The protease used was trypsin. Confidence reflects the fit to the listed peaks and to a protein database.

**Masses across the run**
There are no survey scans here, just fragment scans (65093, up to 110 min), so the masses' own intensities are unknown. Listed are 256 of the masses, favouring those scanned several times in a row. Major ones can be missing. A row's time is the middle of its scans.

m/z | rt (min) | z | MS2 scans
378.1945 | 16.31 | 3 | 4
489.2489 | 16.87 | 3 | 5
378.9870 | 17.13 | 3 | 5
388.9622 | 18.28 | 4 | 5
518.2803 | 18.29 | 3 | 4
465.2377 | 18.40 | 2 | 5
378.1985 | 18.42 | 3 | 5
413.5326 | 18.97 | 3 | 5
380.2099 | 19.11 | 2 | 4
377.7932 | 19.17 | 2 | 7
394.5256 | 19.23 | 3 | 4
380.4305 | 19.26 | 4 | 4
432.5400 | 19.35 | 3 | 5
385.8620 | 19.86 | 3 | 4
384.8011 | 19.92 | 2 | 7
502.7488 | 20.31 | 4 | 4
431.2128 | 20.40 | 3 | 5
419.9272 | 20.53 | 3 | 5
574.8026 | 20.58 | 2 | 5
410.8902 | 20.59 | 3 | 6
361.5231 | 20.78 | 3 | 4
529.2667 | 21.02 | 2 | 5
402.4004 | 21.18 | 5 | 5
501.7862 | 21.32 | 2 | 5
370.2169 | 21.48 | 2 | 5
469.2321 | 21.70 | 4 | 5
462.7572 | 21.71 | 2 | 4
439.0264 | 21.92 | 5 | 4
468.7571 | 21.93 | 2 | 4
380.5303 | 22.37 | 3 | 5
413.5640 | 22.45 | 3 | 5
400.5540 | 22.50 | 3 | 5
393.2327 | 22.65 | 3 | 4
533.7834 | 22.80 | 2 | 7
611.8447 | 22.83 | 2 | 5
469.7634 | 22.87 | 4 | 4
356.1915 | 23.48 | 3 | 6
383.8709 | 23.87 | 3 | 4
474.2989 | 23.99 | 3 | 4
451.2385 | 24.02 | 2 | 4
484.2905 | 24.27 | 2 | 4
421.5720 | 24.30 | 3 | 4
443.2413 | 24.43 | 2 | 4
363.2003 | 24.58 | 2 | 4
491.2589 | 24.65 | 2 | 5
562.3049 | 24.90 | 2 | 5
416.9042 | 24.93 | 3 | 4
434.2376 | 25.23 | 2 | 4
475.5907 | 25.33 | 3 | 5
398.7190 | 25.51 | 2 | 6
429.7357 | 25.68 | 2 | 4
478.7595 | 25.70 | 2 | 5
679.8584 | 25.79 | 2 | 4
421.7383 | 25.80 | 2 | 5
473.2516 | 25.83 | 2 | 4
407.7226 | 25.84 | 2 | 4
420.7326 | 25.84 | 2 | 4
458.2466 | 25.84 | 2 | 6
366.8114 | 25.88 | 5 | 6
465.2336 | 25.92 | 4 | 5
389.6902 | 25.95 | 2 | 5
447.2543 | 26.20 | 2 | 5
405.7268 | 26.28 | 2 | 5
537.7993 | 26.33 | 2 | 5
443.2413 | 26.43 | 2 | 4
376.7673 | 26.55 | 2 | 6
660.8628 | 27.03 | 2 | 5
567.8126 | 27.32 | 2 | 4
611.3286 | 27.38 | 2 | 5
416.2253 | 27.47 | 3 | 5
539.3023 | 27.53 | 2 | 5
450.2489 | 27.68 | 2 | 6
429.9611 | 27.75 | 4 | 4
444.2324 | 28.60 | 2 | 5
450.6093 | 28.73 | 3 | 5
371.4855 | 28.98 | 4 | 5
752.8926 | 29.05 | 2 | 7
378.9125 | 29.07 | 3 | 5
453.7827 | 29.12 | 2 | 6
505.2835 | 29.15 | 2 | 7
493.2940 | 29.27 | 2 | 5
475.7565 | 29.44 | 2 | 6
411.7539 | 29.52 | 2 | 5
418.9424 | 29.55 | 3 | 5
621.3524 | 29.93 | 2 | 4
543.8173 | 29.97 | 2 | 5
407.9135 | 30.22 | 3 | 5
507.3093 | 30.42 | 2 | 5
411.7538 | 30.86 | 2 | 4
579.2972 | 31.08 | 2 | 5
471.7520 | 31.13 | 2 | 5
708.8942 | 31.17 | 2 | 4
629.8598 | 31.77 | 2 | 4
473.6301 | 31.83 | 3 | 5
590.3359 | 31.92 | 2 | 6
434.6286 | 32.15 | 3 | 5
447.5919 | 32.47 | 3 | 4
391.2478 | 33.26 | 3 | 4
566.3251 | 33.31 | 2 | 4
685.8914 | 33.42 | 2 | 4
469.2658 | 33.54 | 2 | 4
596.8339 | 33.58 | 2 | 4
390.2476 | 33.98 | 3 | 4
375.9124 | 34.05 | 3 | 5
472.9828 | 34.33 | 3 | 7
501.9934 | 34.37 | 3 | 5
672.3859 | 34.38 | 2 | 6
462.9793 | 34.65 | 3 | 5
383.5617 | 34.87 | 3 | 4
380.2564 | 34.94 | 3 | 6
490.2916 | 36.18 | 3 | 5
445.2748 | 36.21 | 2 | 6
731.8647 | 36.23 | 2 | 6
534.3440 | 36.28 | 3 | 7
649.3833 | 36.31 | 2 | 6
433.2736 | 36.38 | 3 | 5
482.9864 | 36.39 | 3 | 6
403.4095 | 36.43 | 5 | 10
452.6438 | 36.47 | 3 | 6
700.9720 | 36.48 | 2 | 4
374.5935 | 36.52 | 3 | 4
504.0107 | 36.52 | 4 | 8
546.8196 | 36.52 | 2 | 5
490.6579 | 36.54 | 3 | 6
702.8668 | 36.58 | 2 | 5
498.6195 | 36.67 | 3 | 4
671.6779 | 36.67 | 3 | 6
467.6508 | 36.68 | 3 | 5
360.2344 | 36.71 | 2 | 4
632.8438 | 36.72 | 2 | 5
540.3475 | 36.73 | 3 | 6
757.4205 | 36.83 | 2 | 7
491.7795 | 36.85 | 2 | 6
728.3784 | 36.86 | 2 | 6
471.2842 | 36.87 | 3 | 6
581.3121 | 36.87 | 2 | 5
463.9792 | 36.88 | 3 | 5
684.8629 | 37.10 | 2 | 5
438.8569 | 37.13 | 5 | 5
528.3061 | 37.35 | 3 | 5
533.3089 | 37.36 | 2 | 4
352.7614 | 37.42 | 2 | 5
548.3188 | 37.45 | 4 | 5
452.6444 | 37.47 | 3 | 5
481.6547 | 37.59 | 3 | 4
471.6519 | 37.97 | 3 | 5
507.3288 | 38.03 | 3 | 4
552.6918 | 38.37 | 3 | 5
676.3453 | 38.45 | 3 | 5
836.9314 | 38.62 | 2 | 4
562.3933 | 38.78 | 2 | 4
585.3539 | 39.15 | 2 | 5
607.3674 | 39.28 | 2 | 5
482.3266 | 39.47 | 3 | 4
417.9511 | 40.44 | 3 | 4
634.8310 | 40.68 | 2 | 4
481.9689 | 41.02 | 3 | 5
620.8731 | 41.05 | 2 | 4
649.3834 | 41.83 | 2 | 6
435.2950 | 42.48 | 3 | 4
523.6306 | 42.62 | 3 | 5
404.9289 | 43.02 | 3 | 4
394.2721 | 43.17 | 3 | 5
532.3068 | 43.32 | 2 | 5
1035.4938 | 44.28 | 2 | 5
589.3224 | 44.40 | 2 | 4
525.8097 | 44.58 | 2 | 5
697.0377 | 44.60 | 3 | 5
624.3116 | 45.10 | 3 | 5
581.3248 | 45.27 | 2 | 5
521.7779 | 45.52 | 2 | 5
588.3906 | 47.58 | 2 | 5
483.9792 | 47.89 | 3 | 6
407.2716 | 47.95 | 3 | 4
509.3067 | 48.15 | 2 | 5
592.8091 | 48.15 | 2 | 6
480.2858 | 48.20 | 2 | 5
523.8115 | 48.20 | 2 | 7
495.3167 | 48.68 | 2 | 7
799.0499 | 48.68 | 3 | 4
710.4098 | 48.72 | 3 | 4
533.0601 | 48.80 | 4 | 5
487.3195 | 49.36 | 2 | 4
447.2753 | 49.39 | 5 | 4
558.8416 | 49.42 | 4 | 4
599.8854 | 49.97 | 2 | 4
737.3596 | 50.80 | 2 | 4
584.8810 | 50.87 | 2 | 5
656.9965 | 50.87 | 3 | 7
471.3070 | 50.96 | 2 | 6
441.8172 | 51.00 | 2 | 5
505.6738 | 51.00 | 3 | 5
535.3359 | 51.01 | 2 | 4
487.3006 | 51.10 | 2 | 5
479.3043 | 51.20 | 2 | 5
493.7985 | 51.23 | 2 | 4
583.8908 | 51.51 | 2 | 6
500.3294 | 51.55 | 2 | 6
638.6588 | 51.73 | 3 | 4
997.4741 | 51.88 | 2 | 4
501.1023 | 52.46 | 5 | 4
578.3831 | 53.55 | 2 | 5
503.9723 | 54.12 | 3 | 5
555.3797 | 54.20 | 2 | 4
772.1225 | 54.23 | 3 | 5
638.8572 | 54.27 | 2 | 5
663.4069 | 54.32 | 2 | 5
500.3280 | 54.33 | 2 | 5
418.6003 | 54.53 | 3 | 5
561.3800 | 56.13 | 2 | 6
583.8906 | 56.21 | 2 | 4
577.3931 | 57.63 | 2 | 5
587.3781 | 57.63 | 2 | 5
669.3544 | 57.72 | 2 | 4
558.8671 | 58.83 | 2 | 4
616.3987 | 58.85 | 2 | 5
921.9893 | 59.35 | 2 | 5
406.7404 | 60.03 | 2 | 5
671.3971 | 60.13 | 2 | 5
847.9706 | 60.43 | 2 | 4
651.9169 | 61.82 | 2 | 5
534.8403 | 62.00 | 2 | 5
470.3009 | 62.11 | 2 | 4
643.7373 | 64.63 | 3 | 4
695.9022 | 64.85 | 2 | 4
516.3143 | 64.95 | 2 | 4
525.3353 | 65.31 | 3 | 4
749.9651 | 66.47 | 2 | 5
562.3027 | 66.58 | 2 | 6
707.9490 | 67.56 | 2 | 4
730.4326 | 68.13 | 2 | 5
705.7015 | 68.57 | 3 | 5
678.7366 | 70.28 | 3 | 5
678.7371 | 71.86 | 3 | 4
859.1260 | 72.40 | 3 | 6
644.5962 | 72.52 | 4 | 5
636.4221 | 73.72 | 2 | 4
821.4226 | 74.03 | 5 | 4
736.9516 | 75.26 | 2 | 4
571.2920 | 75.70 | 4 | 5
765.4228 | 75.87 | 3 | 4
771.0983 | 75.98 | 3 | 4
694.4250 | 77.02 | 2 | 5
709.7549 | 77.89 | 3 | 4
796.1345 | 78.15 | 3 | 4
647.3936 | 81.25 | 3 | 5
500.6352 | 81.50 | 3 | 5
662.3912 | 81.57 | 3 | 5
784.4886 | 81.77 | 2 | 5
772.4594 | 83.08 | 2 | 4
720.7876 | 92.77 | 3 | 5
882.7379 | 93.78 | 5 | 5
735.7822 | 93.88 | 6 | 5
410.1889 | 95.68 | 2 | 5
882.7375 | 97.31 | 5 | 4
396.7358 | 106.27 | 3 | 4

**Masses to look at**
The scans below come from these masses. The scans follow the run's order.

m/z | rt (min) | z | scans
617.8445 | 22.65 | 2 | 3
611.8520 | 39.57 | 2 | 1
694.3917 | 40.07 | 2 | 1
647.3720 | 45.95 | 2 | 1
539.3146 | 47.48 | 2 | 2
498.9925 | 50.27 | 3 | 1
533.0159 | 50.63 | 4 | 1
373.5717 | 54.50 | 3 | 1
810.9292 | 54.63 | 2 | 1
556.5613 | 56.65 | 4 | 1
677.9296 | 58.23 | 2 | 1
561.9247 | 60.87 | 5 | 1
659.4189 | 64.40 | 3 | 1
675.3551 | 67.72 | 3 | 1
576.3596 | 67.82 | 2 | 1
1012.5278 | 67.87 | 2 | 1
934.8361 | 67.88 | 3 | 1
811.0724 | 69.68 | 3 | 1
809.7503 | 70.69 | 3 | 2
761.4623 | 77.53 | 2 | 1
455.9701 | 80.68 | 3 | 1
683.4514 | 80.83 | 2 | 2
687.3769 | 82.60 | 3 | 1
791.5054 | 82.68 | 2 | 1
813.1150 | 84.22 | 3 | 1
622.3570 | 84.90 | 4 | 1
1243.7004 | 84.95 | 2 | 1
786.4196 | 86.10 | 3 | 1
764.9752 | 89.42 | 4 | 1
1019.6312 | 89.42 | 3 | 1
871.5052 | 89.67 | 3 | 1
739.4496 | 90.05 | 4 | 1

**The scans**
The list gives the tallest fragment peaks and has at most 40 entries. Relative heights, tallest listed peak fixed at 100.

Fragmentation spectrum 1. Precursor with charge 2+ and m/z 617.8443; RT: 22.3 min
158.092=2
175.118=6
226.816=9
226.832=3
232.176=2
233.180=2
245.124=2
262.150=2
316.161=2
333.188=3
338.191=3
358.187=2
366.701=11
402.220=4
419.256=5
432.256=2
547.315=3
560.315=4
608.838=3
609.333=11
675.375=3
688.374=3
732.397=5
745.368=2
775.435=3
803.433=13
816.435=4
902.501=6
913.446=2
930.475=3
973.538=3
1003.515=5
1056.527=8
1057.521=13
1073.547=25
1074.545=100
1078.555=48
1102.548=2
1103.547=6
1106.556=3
Top hit: [+304.2071]-NQQGAVASR
Confidence: very high, 99%
Ion assignments:
ion	m/z
y1+	175.118
y2+	262.150
y3+	333.188
y4+	432.256
y6+	560.315
y7+	688.374
y8+	816.435
b1+	419.256
b2+	547.315
b3+	675.375
b4+	732.397
b5+	803.433
b6+	902.501
b7+	973.538
y1-NH3+	158.092
y2-NH3+	245.124
y3-NH3+	316.161
a5+	775.435
precursor-H2O++	608.838
precursor-NH3++	609.333

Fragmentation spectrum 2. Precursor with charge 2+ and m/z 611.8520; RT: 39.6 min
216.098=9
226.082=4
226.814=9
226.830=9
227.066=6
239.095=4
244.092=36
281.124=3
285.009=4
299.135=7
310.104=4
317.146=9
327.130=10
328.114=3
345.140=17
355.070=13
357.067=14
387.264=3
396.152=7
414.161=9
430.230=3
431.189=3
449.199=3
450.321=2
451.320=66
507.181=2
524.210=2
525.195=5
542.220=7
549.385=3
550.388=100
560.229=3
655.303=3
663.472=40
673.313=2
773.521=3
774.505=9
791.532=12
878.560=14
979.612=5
Top hit: DQTSQIVK[+304.2071]
Confidence: very high, 99%
Ion assignments:
ion	m/z
y1+	451.320
y2+	550.388
y3+	663.472
y4+	791.532
y5+	878.560
y6+	979.612
b2+	244.092
b3+	345.140
b5+	560.229
b6+	673.313
y4-H2O+	773.521
y4-NH3+	774.505
b2-H2O+	226.082
b2-NH3+	227.066
b3-H2O+	327.130
b3-NH3+	328.114
b4-H2O+	414.161
b5-H2O+	542.220
b6-H2O+	655.303
a2+	216.098
a3+	317.146
TSQI internal	430.230

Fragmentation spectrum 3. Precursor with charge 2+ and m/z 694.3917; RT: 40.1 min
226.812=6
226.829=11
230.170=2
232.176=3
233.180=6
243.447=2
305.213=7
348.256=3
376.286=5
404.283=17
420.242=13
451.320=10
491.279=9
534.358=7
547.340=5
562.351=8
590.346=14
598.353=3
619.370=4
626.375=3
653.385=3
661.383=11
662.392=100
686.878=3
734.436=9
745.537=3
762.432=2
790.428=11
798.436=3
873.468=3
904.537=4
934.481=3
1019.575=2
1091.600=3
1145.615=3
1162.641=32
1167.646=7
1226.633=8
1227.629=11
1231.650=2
Top hit: [+304.2071]-DAVAEM[+15.9949]K[+304.2071]
Confidence: very high, 99%
Ion assignments:
ion	m/z
y1+	451.320
y2+	598.353
y4+	798.436
b1+	420.242
b2+	491.279
b3+	590.346
b4+	661.383
b5+	790.428
y2-CH4SO+	534.358
y4-CH4SO+	734.436
y6-CH4SO+	904.537
b6-CH4SO+	873.468
a3+	562.351
a5+	762.432
precursor-CH4SO++	662.392
intact tag	305.213

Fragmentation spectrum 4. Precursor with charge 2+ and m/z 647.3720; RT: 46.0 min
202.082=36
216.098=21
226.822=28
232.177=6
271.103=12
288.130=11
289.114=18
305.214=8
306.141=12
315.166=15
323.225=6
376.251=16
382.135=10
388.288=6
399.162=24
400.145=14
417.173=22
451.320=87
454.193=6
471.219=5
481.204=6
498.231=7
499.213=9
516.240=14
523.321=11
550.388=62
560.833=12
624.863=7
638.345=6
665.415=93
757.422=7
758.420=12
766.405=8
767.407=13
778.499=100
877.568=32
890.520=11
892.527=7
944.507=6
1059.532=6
Top hit: SNSQVIDVK[+304.2071]
Confidence: very high, 99%
Ion assignments:
ion	m/z
y1+	451.320
y2+	550.388
y3+	665.415
y4+	778.499
y5+	877.568
b2+	202.082
b3+	289.114
b4+	417.173
b5+	516.240
b3-H2O+	271.103
b4-H2O+	399.162
b4-NH3+	400.145
b5-H2O+	498.231
b5-NH3+	499.213
SQ internal	216.098
SQV internal	315.166
intact tag	305.214

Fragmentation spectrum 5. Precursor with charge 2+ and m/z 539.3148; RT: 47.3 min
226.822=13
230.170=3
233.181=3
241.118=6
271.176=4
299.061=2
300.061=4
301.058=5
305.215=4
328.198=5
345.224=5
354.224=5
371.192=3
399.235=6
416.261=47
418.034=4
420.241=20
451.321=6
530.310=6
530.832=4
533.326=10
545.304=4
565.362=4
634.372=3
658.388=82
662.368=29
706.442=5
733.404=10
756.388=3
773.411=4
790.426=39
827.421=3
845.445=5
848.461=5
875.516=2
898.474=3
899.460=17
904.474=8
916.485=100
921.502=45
Top hit: [+304.2071]-DIEAGIR
Confidence: very high, 99%
Ion assignments:
ion	m/z
y3+	345.224
y4+	416.261
y5+	545.304
y6+	658.388
b1+	420.241
b2+	533.326
b3+	662.368
b4+	733.404
b5+	790.426
y2-NH3+	271.176
y3-NH3+	328.198
y4-NH3+	399.235
a3+	634.372
precursor-H2O++	530.310
IEAG internal	371.192
intact tag	305.215

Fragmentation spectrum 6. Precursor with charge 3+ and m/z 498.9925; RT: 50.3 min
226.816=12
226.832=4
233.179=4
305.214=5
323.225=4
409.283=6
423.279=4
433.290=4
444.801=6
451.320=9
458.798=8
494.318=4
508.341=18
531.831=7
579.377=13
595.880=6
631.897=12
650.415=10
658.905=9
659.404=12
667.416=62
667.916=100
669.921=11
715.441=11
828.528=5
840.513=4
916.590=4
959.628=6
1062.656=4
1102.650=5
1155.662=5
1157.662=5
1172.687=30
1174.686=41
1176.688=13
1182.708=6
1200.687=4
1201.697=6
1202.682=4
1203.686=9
Top hit: [+304.2071]-RLGTLAAGK[+304.2071]
Confidence: very high, 99%
Ion assignments:
ion	m/z
y1+	451.320
y2+	508.341
y3+	579.377
y4+	650.415
b5++	423.279
b6+	916.590
b6++	458.798
b7++	494.318
b4-NH3+	715.441
b5-NH3+	828.528
intact tag	305.214

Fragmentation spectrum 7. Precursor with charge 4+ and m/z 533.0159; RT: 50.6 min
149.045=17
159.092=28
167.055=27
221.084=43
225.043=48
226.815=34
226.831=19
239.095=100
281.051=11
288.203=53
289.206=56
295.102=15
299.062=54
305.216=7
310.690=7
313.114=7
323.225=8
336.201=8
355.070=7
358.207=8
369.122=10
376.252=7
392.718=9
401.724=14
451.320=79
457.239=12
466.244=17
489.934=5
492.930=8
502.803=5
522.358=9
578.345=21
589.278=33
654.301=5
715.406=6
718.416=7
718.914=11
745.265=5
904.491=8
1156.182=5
Top hit: [+304.2071]-TTAHSEMDEEGWK[+304.2071]
Confidence: very high, 99%
Ion assignments:
ion	m/z
y1+	451.320
b3+	578.345
b4+	715.406
b4++	358.207
b5++	401.724
b6++	466.244
b8++	589.278
y2-NH3++	310.690
b5-H2O++	392.718
b6-H2O++	457.239
immonium W	159.092
intact tag	305.216

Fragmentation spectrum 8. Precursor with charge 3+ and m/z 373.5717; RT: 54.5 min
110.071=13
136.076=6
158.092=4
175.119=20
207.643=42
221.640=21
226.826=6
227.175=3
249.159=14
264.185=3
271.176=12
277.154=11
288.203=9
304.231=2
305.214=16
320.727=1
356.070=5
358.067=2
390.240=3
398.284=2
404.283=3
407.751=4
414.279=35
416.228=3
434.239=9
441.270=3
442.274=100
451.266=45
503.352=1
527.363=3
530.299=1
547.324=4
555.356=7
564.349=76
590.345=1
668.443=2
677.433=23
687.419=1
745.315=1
Top hit: no peptide assigned

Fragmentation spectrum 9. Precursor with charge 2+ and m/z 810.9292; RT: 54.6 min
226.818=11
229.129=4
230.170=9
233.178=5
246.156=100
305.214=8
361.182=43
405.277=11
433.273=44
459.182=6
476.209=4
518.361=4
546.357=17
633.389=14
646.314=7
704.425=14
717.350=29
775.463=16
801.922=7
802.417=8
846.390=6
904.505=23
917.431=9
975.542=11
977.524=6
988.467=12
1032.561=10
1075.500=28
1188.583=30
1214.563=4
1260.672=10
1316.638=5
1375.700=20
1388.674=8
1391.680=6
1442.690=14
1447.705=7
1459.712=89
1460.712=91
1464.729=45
Top hit: [+304.2071]-QLSAAEAGLDDAR
Confidence: very high, 99%
Ion assignments:
ion	m/z
y2+	246.156
y3+	361.182
y4+	476.209
y6+	646.314
y7+	717.350
y8+	846.390
y9+	917.431
y10+	988.467
y11+	1075.500
y12+	1188.583
b1+	433.273
b2+	546.357
b3+	633.389
b4+	704.425
b5+	775.463
b6+	904.505
b7+	975.542
b8+	1032.561
b10+	1260.672
b11+	1375.700
y2-NH3+	229.129
y4-NH3+	459.182
a1+	405.277
a2+	518.361
precursor-H2O++	801.922
precursor-NH3++	802.417
intact tag	305.214

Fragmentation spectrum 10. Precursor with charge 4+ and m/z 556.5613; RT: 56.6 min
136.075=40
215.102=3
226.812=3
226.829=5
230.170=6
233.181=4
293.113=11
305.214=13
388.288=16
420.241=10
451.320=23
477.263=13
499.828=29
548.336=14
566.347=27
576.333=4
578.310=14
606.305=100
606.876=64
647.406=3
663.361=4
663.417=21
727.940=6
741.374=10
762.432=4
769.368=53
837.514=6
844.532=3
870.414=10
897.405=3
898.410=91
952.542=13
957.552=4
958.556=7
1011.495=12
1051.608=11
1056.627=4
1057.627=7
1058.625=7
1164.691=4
Top hit: [+304.2071]-DGEYEIVDK[+304.2071]DK[+304.2071]
Confidence: very high, 99%
Ion assignments:
ion	m/z
y1+	451.320
y2+	566.347
y3++	499.828
y5++	606.876
y6++	663.417
y7++	727.940
b1+	420.241
b2+	477.263
b3+	606.305
b4+	769.368
b5+	898.410
b6+	1011.495
y2-H2O+	548.336
a3+	578.310
a4+	741.374
a5+	870.414
VD internal	215.102
EY internal	293.113
VDK[+304.2071] internal	647.406
DK[+304.2071]D internal	663.361
VDK[+304.2071]D internal	762.432
immonium Y	136.075
intact tag	305.214

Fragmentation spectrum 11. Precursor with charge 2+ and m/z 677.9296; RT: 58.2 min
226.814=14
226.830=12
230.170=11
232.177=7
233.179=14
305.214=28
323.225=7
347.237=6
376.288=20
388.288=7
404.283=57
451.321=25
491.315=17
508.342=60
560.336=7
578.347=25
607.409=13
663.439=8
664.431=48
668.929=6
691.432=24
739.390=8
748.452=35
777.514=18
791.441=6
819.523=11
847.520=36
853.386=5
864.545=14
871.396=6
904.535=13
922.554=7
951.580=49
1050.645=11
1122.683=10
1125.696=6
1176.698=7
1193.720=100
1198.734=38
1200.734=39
Top hit: [+304.2071]-VSSLGVGK[+304.2071]
Confidence: very high, 99%
Ion assignments:
ion	m/z
y1+	451.321
y2+	508.342
y3+	607.409
y4+	664.431
y5+	777.514
y6+	864.545
y7+	951.580
b1+	404.283
b2+	491.315
b3+	578.347
b4+	691.432
b5+	748.452
b6+	847.520
b7+	904.535
b3-H2O+	560.336
a1+	376.288
a4+	663.439
a6+	819.523
precursor-H2O++	668.929
intact tag	305.214

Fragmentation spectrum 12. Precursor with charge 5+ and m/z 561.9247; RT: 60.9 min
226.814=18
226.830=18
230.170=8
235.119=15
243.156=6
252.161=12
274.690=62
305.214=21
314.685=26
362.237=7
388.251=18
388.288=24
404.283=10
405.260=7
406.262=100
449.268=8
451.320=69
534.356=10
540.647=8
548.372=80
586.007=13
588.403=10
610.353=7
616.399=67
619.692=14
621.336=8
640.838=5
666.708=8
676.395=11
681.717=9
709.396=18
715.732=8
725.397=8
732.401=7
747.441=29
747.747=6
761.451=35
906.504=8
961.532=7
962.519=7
Top hit: [+304.2071]-TPIMVNEK[+304.2071]PHTWTNPK[+304.2071]
Confidence: very high, 99%
Ion assignments:
ion	m/z
y1+	451.320
y2+	548.372
y2++	274.690
b1+	406.262
b3+	616.399
b4+	747.441
b8++	761.451
b10+++	586.007
b11+++	619.692
b12+++	681.717
a3+	588.403
PH internal	235.119
NEK[+304.2071] internal	676.395
intact tag	305.214

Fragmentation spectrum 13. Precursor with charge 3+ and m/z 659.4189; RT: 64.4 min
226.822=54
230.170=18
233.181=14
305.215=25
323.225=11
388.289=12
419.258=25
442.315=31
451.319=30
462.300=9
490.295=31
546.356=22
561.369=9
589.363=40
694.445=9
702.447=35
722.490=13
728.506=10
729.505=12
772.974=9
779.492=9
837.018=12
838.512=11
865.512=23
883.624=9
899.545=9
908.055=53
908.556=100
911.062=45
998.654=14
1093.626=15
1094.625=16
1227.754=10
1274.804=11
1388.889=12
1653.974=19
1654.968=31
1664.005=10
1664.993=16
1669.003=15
Top hit: [+304.2071]-NAVLYIDK[+304.2071]K[+304.2071]
Confidence: very high, 99%
Ion assignments:
ion	m/z
y1+	451.319
y2+	883.624
y2++	442.315
y3+	998.654
y5+	1274.804
y6++	694.445
y8++	779.492
b1+	419.258
b2+	490.295
b3+	589.363
b4+	702.447
b5+	865.512
b7+	1093.626
a2+	462.300
a3+	561.369
intact tag	305.215
b7+ iso1	1094.625

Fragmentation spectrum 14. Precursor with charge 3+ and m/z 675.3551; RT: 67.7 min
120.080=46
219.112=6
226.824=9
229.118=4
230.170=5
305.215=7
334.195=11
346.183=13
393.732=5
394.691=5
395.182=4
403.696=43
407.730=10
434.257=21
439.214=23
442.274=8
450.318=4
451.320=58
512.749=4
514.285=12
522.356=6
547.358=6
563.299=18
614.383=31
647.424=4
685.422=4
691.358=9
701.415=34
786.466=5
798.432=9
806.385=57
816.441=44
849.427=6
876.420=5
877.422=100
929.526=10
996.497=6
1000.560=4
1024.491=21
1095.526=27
Top hit: [+304.2071]-EEQDAFAIDSYK[+304.2071]
Confidence: very high, 99%
Ion assignments:
ion	m/z
y1+	451.320
y2+	614.383
y3+	701.415
y4+	816.441
y5+	929.526
y6+	1000.560
b1+	434.257
b2+	563.299
b3+	691.358
b4+	806.385
b5+	877.422
b6+	1024.491
b7+	1095.526
y4-H2O+	798.432
a5+	849.427
a6+	996.497
AF internal	219.112
ID internal	229.118
immonium F	120.080
intact tag	305.215

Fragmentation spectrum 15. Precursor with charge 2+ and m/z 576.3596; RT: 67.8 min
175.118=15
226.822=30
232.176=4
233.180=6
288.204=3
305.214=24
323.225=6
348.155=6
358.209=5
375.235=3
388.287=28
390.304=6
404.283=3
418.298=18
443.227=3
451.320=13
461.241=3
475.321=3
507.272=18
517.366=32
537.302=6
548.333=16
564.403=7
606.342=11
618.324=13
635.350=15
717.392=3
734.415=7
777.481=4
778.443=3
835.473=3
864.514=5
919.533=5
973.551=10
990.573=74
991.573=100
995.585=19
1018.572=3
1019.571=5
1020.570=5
Top hit: [+304.2071]-LVPYSLR
Confidence: high, 85%
Ion assignments:
ion	m/z
y1+	175.118
y2+	288.204
y3+	375.235
y5+	635.350
y6+	734.415
b1+	418.298
b2+	517.366
b4+	777.481
b5+	864.514
y3-NH3+	358.209
y5-NH3+	618.324
y6-NH3+	717.392
a1+	390.304
PYS internal	348.155
PYSL internal	461.241
intact tag	305.214

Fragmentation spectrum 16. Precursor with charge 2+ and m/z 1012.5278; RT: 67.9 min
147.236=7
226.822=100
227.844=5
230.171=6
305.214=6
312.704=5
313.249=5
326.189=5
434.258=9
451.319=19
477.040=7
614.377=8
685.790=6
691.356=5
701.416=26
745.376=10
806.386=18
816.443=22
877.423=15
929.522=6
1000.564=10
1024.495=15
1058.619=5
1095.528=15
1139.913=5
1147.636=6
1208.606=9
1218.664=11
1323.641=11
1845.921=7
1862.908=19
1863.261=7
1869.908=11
The same neutral mass as scan 14, in a different charge state and at about the same time. The peaks in common include scan 14's b6+, b7+, y1+, y2+, y3+, y4+, y5+ and y6+.
Top hit: [+304.2071]-EEQDAFAIDSYK[+304.2071]
Confidence: very high, 99%
Ion assignments:
ion	m/z
y1+	451.319
y2+	614.377
y3+	701.416
y4+	816.443
y5+	929.522
y6+	1000.564
y7+	1147.636
y8+	1218.664
b1+	434.258
b3+	691.356
b4+	806.386
b5+	877.423
b6+	1024.495
b7+	1095.528
b8+	1208.606
b9+	1323.641
intact tag	305.214

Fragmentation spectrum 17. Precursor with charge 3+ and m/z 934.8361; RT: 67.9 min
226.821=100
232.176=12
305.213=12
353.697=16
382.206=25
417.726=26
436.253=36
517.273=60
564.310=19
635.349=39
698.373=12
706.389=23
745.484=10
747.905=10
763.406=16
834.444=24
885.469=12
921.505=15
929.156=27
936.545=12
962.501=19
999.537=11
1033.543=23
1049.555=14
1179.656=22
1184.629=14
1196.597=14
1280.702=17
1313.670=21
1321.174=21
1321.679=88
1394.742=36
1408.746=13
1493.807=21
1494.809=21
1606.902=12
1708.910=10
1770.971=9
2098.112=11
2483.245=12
Top hit: [+304.2071]-MQAAGAQAYLVNTGWNGTGK[+304.2071]R
Confidence: very high, 99%
Ion assignments:
ion	m/z
y6+	936.545
y8+	1179.656
y9+	1280.702
y10+	1394.742
y11+	1493.807
y12+	1606.902
y13++	885.469
b1+	436.253
b2+	564.310
b3+	635.349
b4+	706.389
b5+	763.406
b6+	834.444
b7+	962.501
b8+	1033.543
b9+	1196.597
b11+	1408.746
precursor-NH3+++	929.156
intact tag	305.213
y11+ iso1	1494.809

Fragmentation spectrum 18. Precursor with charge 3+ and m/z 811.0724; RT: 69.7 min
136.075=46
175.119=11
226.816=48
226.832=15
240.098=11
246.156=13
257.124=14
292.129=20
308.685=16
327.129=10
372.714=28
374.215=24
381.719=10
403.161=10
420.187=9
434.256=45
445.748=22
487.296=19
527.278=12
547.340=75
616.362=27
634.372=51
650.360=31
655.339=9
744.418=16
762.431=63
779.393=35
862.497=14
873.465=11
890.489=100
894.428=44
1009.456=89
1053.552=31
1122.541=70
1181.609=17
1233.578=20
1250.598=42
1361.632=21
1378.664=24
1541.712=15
Top hit: [+304.2071]-ELSQQYQQLDDEYLQAR
Confidence: very high, 99%
Ion assignments:
ion	m/z
y1+	175.119
y2+	246.156
y3+	374.215
y4+	487.296
y5+	650.360
y7+	894.428
y8+	1009.456
y9+	1122.541
y10+	1250.598
y11+	1378.664
y12+	1541.712
b1+	434.256
b2+	547.340
b3+	634.372
b4+	762.431
b5+	890.489
b6+	1053.552
b7+	1181.609
y10-NH3+	1233.578
y11-NH3+	1361.632
b3-H2O+	616.362
b4-H2O+	744.418
b5-NH3+	873.465
a5+	862.497
QQ internal	257.124
QY internal	292.129
QQY internal	420.187
immonium Y	136.075

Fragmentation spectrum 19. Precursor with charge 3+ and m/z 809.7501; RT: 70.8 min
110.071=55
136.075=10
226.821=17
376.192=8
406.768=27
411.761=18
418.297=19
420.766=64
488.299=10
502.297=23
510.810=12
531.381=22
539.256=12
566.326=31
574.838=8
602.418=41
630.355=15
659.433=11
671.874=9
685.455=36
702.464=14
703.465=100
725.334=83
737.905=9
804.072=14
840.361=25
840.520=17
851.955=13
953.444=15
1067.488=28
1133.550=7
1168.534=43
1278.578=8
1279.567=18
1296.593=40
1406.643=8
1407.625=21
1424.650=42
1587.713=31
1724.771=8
Top hit: [+304.2071]-LLATHYQQTNLDWYNSR
Confidence: very high, 99%
Ion assignments:
ion	m/z
y3+	376.192
y4+	539.256
y5+	725.334
y6+	840.361
y7+	953.444
y8+	1067.488
y9+	1168.534
y10+	1296.593
y11+	1424.650
y12+	1587.713
y13+	1724.771
b1+	418.297
b2+	531.381
b3+	602.418
b4+	703.465
b5+	840.520
b5++	420.766
b6++	502.297
b7++	566.326
b8++	630.355
b10++	737.905
b12++	851.955
y10-H2O+	1278.578
y10-NH3+	1279.567
y11-H2O+	1406.643
y11-NH3+	1407.625
b4-H2O+	685.455
b5-H2O++	411.761
b9-H2O++	671.874
precursor-NH3+++	804.072
immonium H	110.071
immonium Y	136.075

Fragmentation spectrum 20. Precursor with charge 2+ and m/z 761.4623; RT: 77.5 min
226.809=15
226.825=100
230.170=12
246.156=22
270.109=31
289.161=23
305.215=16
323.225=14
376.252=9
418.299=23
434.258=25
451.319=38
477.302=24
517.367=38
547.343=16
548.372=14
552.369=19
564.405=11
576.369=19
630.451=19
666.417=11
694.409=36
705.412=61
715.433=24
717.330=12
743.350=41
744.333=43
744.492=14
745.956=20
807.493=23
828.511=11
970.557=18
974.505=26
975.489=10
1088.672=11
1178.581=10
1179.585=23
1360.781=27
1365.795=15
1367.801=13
Top hit: [+304.2071]-ELFIYTK[+304.2071]
Confidence: very high, 99%
Ion assignments:
ion	m/z
y1+	451.319
y2+	552.369
y3+	715.433
y4+	828.511
y6+	1088.672
b1+	434.258
b2+	547.343
b3+	694.409
b4+	807.493
b5+	970.557
a3+	666.417
intact tag	305.215

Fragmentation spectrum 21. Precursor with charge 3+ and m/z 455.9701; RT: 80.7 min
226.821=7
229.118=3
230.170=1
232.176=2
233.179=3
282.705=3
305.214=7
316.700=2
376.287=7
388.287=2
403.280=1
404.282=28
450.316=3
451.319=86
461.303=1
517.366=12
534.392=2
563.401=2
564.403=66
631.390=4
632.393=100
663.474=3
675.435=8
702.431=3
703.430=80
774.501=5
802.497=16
Top hit: [+304.2071]-VLDAVLK[+304.2071]
Confidence: very high, 99%
Ion assignments:
ion	m/z
y1+	451.319
y2+	564.403
y2++	282.705
y3+	663.474
b1+	404.282
b2+	517.366
b3+	632.393
b4+	703.430
b5+	802.497
a1+	376.287
a4+	675.435
a5+	774.501
LD internal	229.118
intact tag	305.214

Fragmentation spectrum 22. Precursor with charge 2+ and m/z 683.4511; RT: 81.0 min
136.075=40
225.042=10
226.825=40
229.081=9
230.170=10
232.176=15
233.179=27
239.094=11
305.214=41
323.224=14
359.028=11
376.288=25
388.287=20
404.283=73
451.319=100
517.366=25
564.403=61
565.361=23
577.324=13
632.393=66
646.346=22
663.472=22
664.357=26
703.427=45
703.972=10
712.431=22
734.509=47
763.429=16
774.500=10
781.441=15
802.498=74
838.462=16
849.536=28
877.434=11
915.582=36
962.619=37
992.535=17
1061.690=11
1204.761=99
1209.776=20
The same neutral mass as scan 21, in a different charge state and at about the same time. Shared peaks include that scan's b1+, b2+, b3+, b4+, b5+, y1+, y2+ and y3+.
Top hit: [+304.2071]-VLDAVLK[+304.2071]
Confidence: very high, 99%
Ion assignments:
ion	m/z
y1+	451.319
y2+	564.403
y3+	663.472
y4+	734.509
y5+	849.536
y6+	962.619
b1+	404.283
b2+	517.366
b3+	632.393
b4+	703.427
b5+	802.498
b6+	915.582
a1+	376.288
a5+	774.500
intact tag	305.214

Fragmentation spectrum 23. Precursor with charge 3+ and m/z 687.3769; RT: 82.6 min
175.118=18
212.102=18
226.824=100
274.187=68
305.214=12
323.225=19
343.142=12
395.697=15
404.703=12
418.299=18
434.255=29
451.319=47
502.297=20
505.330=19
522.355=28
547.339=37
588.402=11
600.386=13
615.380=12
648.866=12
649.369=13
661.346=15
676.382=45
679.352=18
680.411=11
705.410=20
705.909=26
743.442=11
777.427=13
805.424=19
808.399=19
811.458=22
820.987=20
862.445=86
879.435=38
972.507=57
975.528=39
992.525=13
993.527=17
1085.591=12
Top hit: [+304.2071]-EIEEGLINN[+0.9840]QILDVR
Confidence: low, 60%
Alternatives: [+304.2071]-EIEEGLIN[+0.9840]NQILDVR - very low, 35%
Too few site-determining ions to place the modification firmly.
Ion assignments (best match):
ion	m/z
y1+	175.118
y2+	274.187
y4+	502.297
y5+	615.380
y6+	743.442
y8+	972.507
y9+	1085.591
b1+	434.255
b2+	547.339
b3+	676.382
b4+	805.424
b5+	862.445
b6+	975.528
a4+	777.427
intact tag	305.214

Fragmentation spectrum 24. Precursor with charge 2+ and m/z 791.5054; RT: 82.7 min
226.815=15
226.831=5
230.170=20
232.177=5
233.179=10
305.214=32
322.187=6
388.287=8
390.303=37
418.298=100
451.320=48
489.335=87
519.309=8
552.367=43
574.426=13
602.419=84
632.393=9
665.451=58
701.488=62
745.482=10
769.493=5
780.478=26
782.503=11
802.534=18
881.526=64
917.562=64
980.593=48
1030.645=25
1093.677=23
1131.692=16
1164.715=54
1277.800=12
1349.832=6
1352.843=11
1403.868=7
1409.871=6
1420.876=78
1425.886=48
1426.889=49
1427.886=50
Top hit: [+304.2071]-IAIVTDLTK[+304.2071]
Confidence: very high, 99%
Ion assignments:
ion	m/z
y1+	451.320
y2+	552.367
y3+	665.451
y4+	780.478
y5+	881.526
y6+	980.593
y7+	1093.677
y8+	1164.715
b1+	418.298
b2+	489.335
b3+	602.419
b4+	701.488
b5+	802.534
b6+	917.562
b7+	1030.645
b8+	1131.692
a1+	390.303
a3+	574.426
precursor-H2O++	782.503
intact tag	305.214

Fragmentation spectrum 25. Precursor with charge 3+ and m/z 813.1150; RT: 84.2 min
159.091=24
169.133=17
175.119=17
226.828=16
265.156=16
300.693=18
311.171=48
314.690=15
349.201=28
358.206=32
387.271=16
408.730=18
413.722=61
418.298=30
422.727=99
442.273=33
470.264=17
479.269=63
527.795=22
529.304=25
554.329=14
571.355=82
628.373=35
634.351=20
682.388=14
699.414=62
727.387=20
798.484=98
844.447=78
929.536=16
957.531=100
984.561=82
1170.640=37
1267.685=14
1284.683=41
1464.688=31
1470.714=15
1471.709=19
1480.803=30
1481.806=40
Top hit: [+304.2071]-HSVSELPVNWWVQPSVIR
Confidence: very high, 99%
Ion assignments:
ion	m/z
y1+	175.119
y3+	387.271
y5+	571.355
y6+	699.414
y7+	798.484
y8+	984.561
y9+	1170.640
y10+	1284.683
y12+	1480.803
b1+	442.273
b2+	529.304
b2++	265.156
b3+	628.373
b3++	314.690
b4++	358.206
b5+	844.447
b5++	422.727
b6+	957.531
b6++	479.269
b7++	527.795
b9+	1267.685
b9++	634.351
b10++	727.387
y5-NH3+	554.329
y6-NH3+	682.388
b4-H2O++	349.201
b5-H2O++	413.722
b6-H2O++	470.264
a6+	929.536
PVN internal	311.171
immonium W	159.091
y12+ iso1	1481.806

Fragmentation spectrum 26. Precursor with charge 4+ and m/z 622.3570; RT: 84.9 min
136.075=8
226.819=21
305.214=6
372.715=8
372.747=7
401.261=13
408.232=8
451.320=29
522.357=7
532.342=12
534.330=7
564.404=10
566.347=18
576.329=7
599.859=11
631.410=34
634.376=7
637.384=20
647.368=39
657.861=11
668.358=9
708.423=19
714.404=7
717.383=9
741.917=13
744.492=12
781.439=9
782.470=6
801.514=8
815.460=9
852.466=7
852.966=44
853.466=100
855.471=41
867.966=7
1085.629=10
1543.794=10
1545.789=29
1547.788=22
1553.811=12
Top hit: [+304.2071]-GLGVLGAGTMGGGIAYVAADK[+304.2071]
Confidence: high, 90%
Ion assignments:
ion	m/z
y1+	451.320
y2+	566.347
y3+	637.384
y4+	708.423
b3+	532.342
b4+	631.410
b5+	744.492
b6+	801.514
immonium Y	136.075
intact tag	305.214

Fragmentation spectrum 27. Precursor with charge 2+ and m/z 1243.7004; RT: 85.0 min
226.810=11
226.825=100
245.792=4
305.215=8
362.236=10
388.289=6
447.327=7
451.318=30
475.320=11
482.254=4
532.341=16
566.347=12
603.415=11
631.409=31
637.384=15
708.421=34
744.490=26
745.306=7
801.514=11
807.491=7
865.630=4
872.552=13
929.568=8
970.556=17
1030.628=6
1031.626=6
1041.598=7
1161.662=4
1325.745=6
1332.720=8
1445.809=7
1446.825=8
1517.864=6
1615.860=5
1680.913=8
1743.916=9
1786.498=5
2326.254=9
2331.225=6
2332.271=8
Same neutral mass as scan 26, at another charge and at about the same time. Shared peaks include scan 26's b3+, b4+, b5+, b6+, y1+, y2+, y3+ and y4+.
Top hit: [+304.2071]-GLGVLGAGTMGGGIAYVAADK[+304.2071]
Confidence: very high, 99%
Ion assignments:
ion	m/z
y1+	451.318
y2+	566.347
y3+	637.384
y4+	708.421
y5+	807.491
y6+	970.556
y7+	1041.598
y11+	1325.745
b1+	362.236
b2+	475.320
b3+	532.341
b4+	631.409
b5+	744.490
b6+	801.514
b7+	872.552
b8+	929.568
b9+	1030.628
b10+	1161.662
b13+	1332.720
b14+	1445.809
a2+	447.327
a4+	603.415
intact tag	305.215
b9+ iso1	1031.626
b14+ iso1	1446.825

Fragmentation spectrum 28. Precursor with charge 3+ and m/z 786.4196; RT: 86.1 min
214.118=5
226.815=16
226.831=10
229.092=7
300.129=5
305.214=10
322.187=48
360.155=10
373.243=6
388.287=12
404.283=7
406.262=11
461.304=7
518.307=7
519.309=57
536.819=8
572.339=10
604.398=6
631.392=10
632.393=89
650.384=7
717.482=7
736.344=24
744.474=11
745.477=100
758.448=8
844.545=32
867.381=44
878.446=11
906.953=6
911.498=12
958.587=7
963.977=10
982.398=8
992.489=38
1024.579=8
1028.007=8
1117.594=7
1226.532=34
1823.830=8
Top hit: [+304.2071]-TMLFNIHTLDWDDK[+304.2071]
Confidence: high, 90%
Ion assignments:
ion	m/z
b1+	406.262
b3+	650.384
b5+	911.498
b6+	1024.579
intact tag	305.214

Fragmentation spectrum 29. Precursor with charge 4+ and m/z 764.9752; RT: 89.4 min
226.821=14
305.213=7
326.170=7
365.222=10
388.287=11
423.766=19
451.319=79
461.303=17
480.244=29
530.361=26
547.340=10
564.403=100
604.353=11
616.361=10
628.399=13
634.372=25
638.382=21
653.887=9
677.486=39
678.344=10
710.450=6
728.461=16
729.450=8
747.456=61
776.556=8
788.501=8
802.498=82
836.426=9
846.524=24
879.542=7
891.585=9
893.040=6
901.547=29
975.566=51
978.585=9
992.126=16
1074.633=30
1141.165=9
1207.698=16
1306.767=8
Top hit: [+304.2071]-ELSLVEVPK[+304.2071]PTPGPLDVILK[+304.2071]
Confidence: very high, 99%
Ion assignments:
ion	m/z
y1+	451.319
y2+	564.403
y3+	677.486
y4+	776.556
y5+	891.585
y9++	628.399
y13++	992.126
b2+	547.340
b3+	634.372
b4+	747.456
b5+	846.524
b6+	975.566
b7+	1074.633
b9++	802.498
b11++	901.547
b13++	978.585
b16++	1141.165
b3-H2O+	616.361
b4-H2O+	729.450
b11-NH3++	893.040
EVP internal	326.170
PGPLD internal	480.244
PK[+304.2071] internal	530.361
PK[+304.2071]PT internal	728.461
intact tag	305.213

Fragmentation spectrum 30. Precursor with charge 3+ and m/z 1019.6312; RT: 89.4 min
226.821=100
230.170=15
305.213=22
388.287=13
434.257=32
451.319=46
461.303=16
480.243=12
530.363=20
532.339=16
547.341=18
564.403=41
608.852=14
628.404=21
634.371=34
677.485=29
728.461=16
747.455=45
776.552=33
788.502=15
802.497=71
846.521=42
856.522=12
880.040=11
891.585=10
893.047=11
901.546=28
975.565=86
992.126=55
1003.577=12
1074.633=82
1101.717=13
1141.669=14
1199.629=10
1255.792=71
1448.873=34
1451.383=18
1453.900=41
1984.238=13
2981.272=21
Same neutral mass as scan 29, in a different charge state and at about the same time. The peaks in common include that scan's b11++, y1+, y2+, y3+, y4+, y5+, y9++ and y13++.
Top hit: [+304.2071]-ELSLVEVPK[+304.2071]PTPGPLDVILK[+304.2071]
Confidence: very high, 99%
Ion assignments:
ion	m/z
y1+	451.319
y2+	564.403
y3+	677.485
y4+	776.552
y5+	891.585
y7+	1101.717
y9+	1255.792
y9++	628.404
y11+	1453.900
y13++	992.126
b1+	434.257
b2+	547.341
b3+	634.371
b4+	747.455
b5+	846.521
b6+	975.565
b7+	1074.633
b9++	802.497
b11++	901.546
PGPLD internal	480.243
PK[+304.2071] internal	530.363
PK[+304.2071]PT internal	728.461
intact tag	305.213

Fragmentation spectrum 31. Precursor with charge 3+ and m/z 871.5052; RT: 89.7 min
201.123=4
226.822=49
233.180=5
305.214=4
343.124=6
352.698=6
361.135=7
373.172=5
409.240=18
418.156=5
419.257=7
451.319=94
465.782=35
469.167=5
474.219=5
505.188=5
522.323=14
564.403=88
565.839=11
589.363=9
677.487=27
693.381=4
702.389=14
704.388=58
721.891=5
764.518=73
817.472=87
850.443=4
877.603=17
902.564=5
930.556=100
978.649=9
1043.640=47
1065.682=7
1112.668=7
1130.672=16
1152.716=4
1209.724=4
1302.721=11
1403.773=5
Top hit: [+304.2071]-NGLDLILSGDTGSSTISLLK[+304.2071]
Confidence: very high, 99%
Ion assignments:
ion	m/z
y1+	451.319
y2+	564.403
y3+	677.487
y4+	764.518
y5+	877.603
y6+	978.649
y7+	1065.682
y8+	1152.716
y9+	1209.724
b1+	419.257
b3+	589.363
b4+	704.388
b5+	817.472
b6+	930.556
b7+	1043.640
b8+	1130.672
b10+	1302.721
b11+	1403.773
b8-H2O+	1112.668
a6+	902.564
LS internal	201.123
SGDT internal	361.135
LSGD internal	373.172
intact tag	305.214

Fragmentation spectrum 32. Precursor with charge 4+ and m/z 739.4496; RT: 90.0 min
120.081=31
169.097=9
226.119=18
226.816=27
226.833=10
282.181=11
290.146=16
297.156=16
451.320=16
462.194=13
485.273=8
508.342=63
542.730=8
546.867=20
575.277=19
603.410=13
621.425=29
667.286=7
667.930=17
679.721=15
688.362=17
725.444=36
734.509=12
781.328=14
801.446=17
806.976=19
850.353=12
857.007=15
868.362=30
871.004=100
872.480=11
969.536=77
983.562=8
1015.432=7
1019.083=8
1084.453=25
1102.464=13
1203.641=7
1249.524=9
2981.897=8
Top hit: [+304.2071]-LIEK[+304.2071]IEDYQPQALAILGK[+304.2071]
Confidence: very high, 99%
Ion assignments:
ion	m/z
y1+	451.320
y2+	508.342
y3+	621.425
y4+	734.509
b4++	546.867
b5++	603.410
b6++	667.930
b7++	725.444
b8++	806.976
b9++	871.004
b11++	983.562
b12++	1019.083
QP internal	226.119
PQA internal	297.156

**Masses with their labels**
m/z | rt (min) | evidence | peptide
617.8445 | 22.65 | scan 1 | [+304.2071]-NQQGAVASR
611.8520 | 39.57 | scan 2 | DQTSQIVK[+304.2071]
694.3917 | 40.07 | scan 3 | [+304.2071]-DAVAEM[+15.9949]K[+304.2071]
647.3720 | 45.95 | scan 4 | SNSQVIDVK[+304.2071]
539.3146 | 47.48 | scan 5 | [+304.2071]-DIEAGIR
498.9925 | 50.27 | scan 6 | [+304.2071]-RLGTLAAGK[+304.2071]
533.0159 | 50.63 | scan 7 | [+304.2071]-TTAHSEMDEEGWK[+304.2071]
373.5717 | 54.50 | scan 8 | no label
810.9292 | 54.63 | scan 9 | [+304.2071]-QLSAAEAGLDDAR
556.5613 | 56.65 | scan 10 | [+304.2071]-DGEYEIVDK[+304.2071]DK[+304.2071]
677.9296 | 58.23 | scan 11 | [+304.2071]-VSSLGVGK[+304.2071]
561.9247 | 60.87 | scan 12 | [+304.2071]-TPIMVNEK[+304.2071]PHTWTNPK[+304.2071]
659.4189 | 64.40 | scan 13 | [+304.2071]-NAVLYIDK[+304.2071]K[+304.2071]
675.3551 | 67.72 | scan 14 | [+304.2071]-EEQDAFAIDSYK[+304.2071]
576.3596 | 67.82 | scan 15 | [+304.2071]-LVPYSLR
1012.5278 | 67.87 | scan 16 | [+304.2071]-EEQDAFAIDSYK[+304.2071]
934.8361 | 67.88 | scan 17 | [+304.2071]-MQAAGAQAYLVNTGWNGTGK[+304.2071]R
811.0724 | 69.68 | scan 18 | [+304.2071]-ELSQQYQQLDDEYLQAR
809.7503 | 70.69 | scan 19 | [+304.2071]-LLATHYQQTNLDWYNSR
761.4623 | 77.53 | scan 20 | [+304.2071]-ELFIYTK[+304.2071]
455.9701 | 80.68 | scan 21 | [+304.2071]-VLDAVLK[+304.2071]
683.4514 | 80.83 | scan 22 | [+304.2071]-VLDAVLK[+304.2071]
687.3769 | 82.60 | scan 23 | [+304.2071]-EIEEGLINN[+0.9840]QILDVR (site uncertain)
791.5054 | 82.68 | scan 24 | [+304.2071]-IAIVTDLTK[+304.2071]
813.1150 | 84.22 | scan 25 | [+304.2071]-HSVSELPVNWWVQPSVIR
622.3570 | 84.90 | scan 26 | [+304.2071]-GLGVLGAGTMGGGIAYVAADK[+304.2071]
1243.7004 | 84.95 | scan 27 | [+304.2071]-GLGVLGAGTMGGGIAYVAADK[+304.2071]
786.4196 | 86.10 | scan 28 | [+304.2071]-TMLFNIHTLDWDDK[+304.2071]
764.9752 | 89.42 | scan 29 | [+304.2071]-ELSLVEVPK[+304.2071]PTPGPLDVILK[+304.2071]
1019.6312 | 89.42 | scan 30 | [+304.2071]-ELSLVEVPK[+304.2071]PTPGPLDVILK[+304.2071]
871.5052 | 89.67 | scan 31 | [+304.2071]-NGLDLILSGDTGSSTISLLK[+304.2071]
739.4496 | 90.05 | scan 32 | [+304.2071]-LIEK[+304.2071]IEDYQPQALAILGK[+304.2071]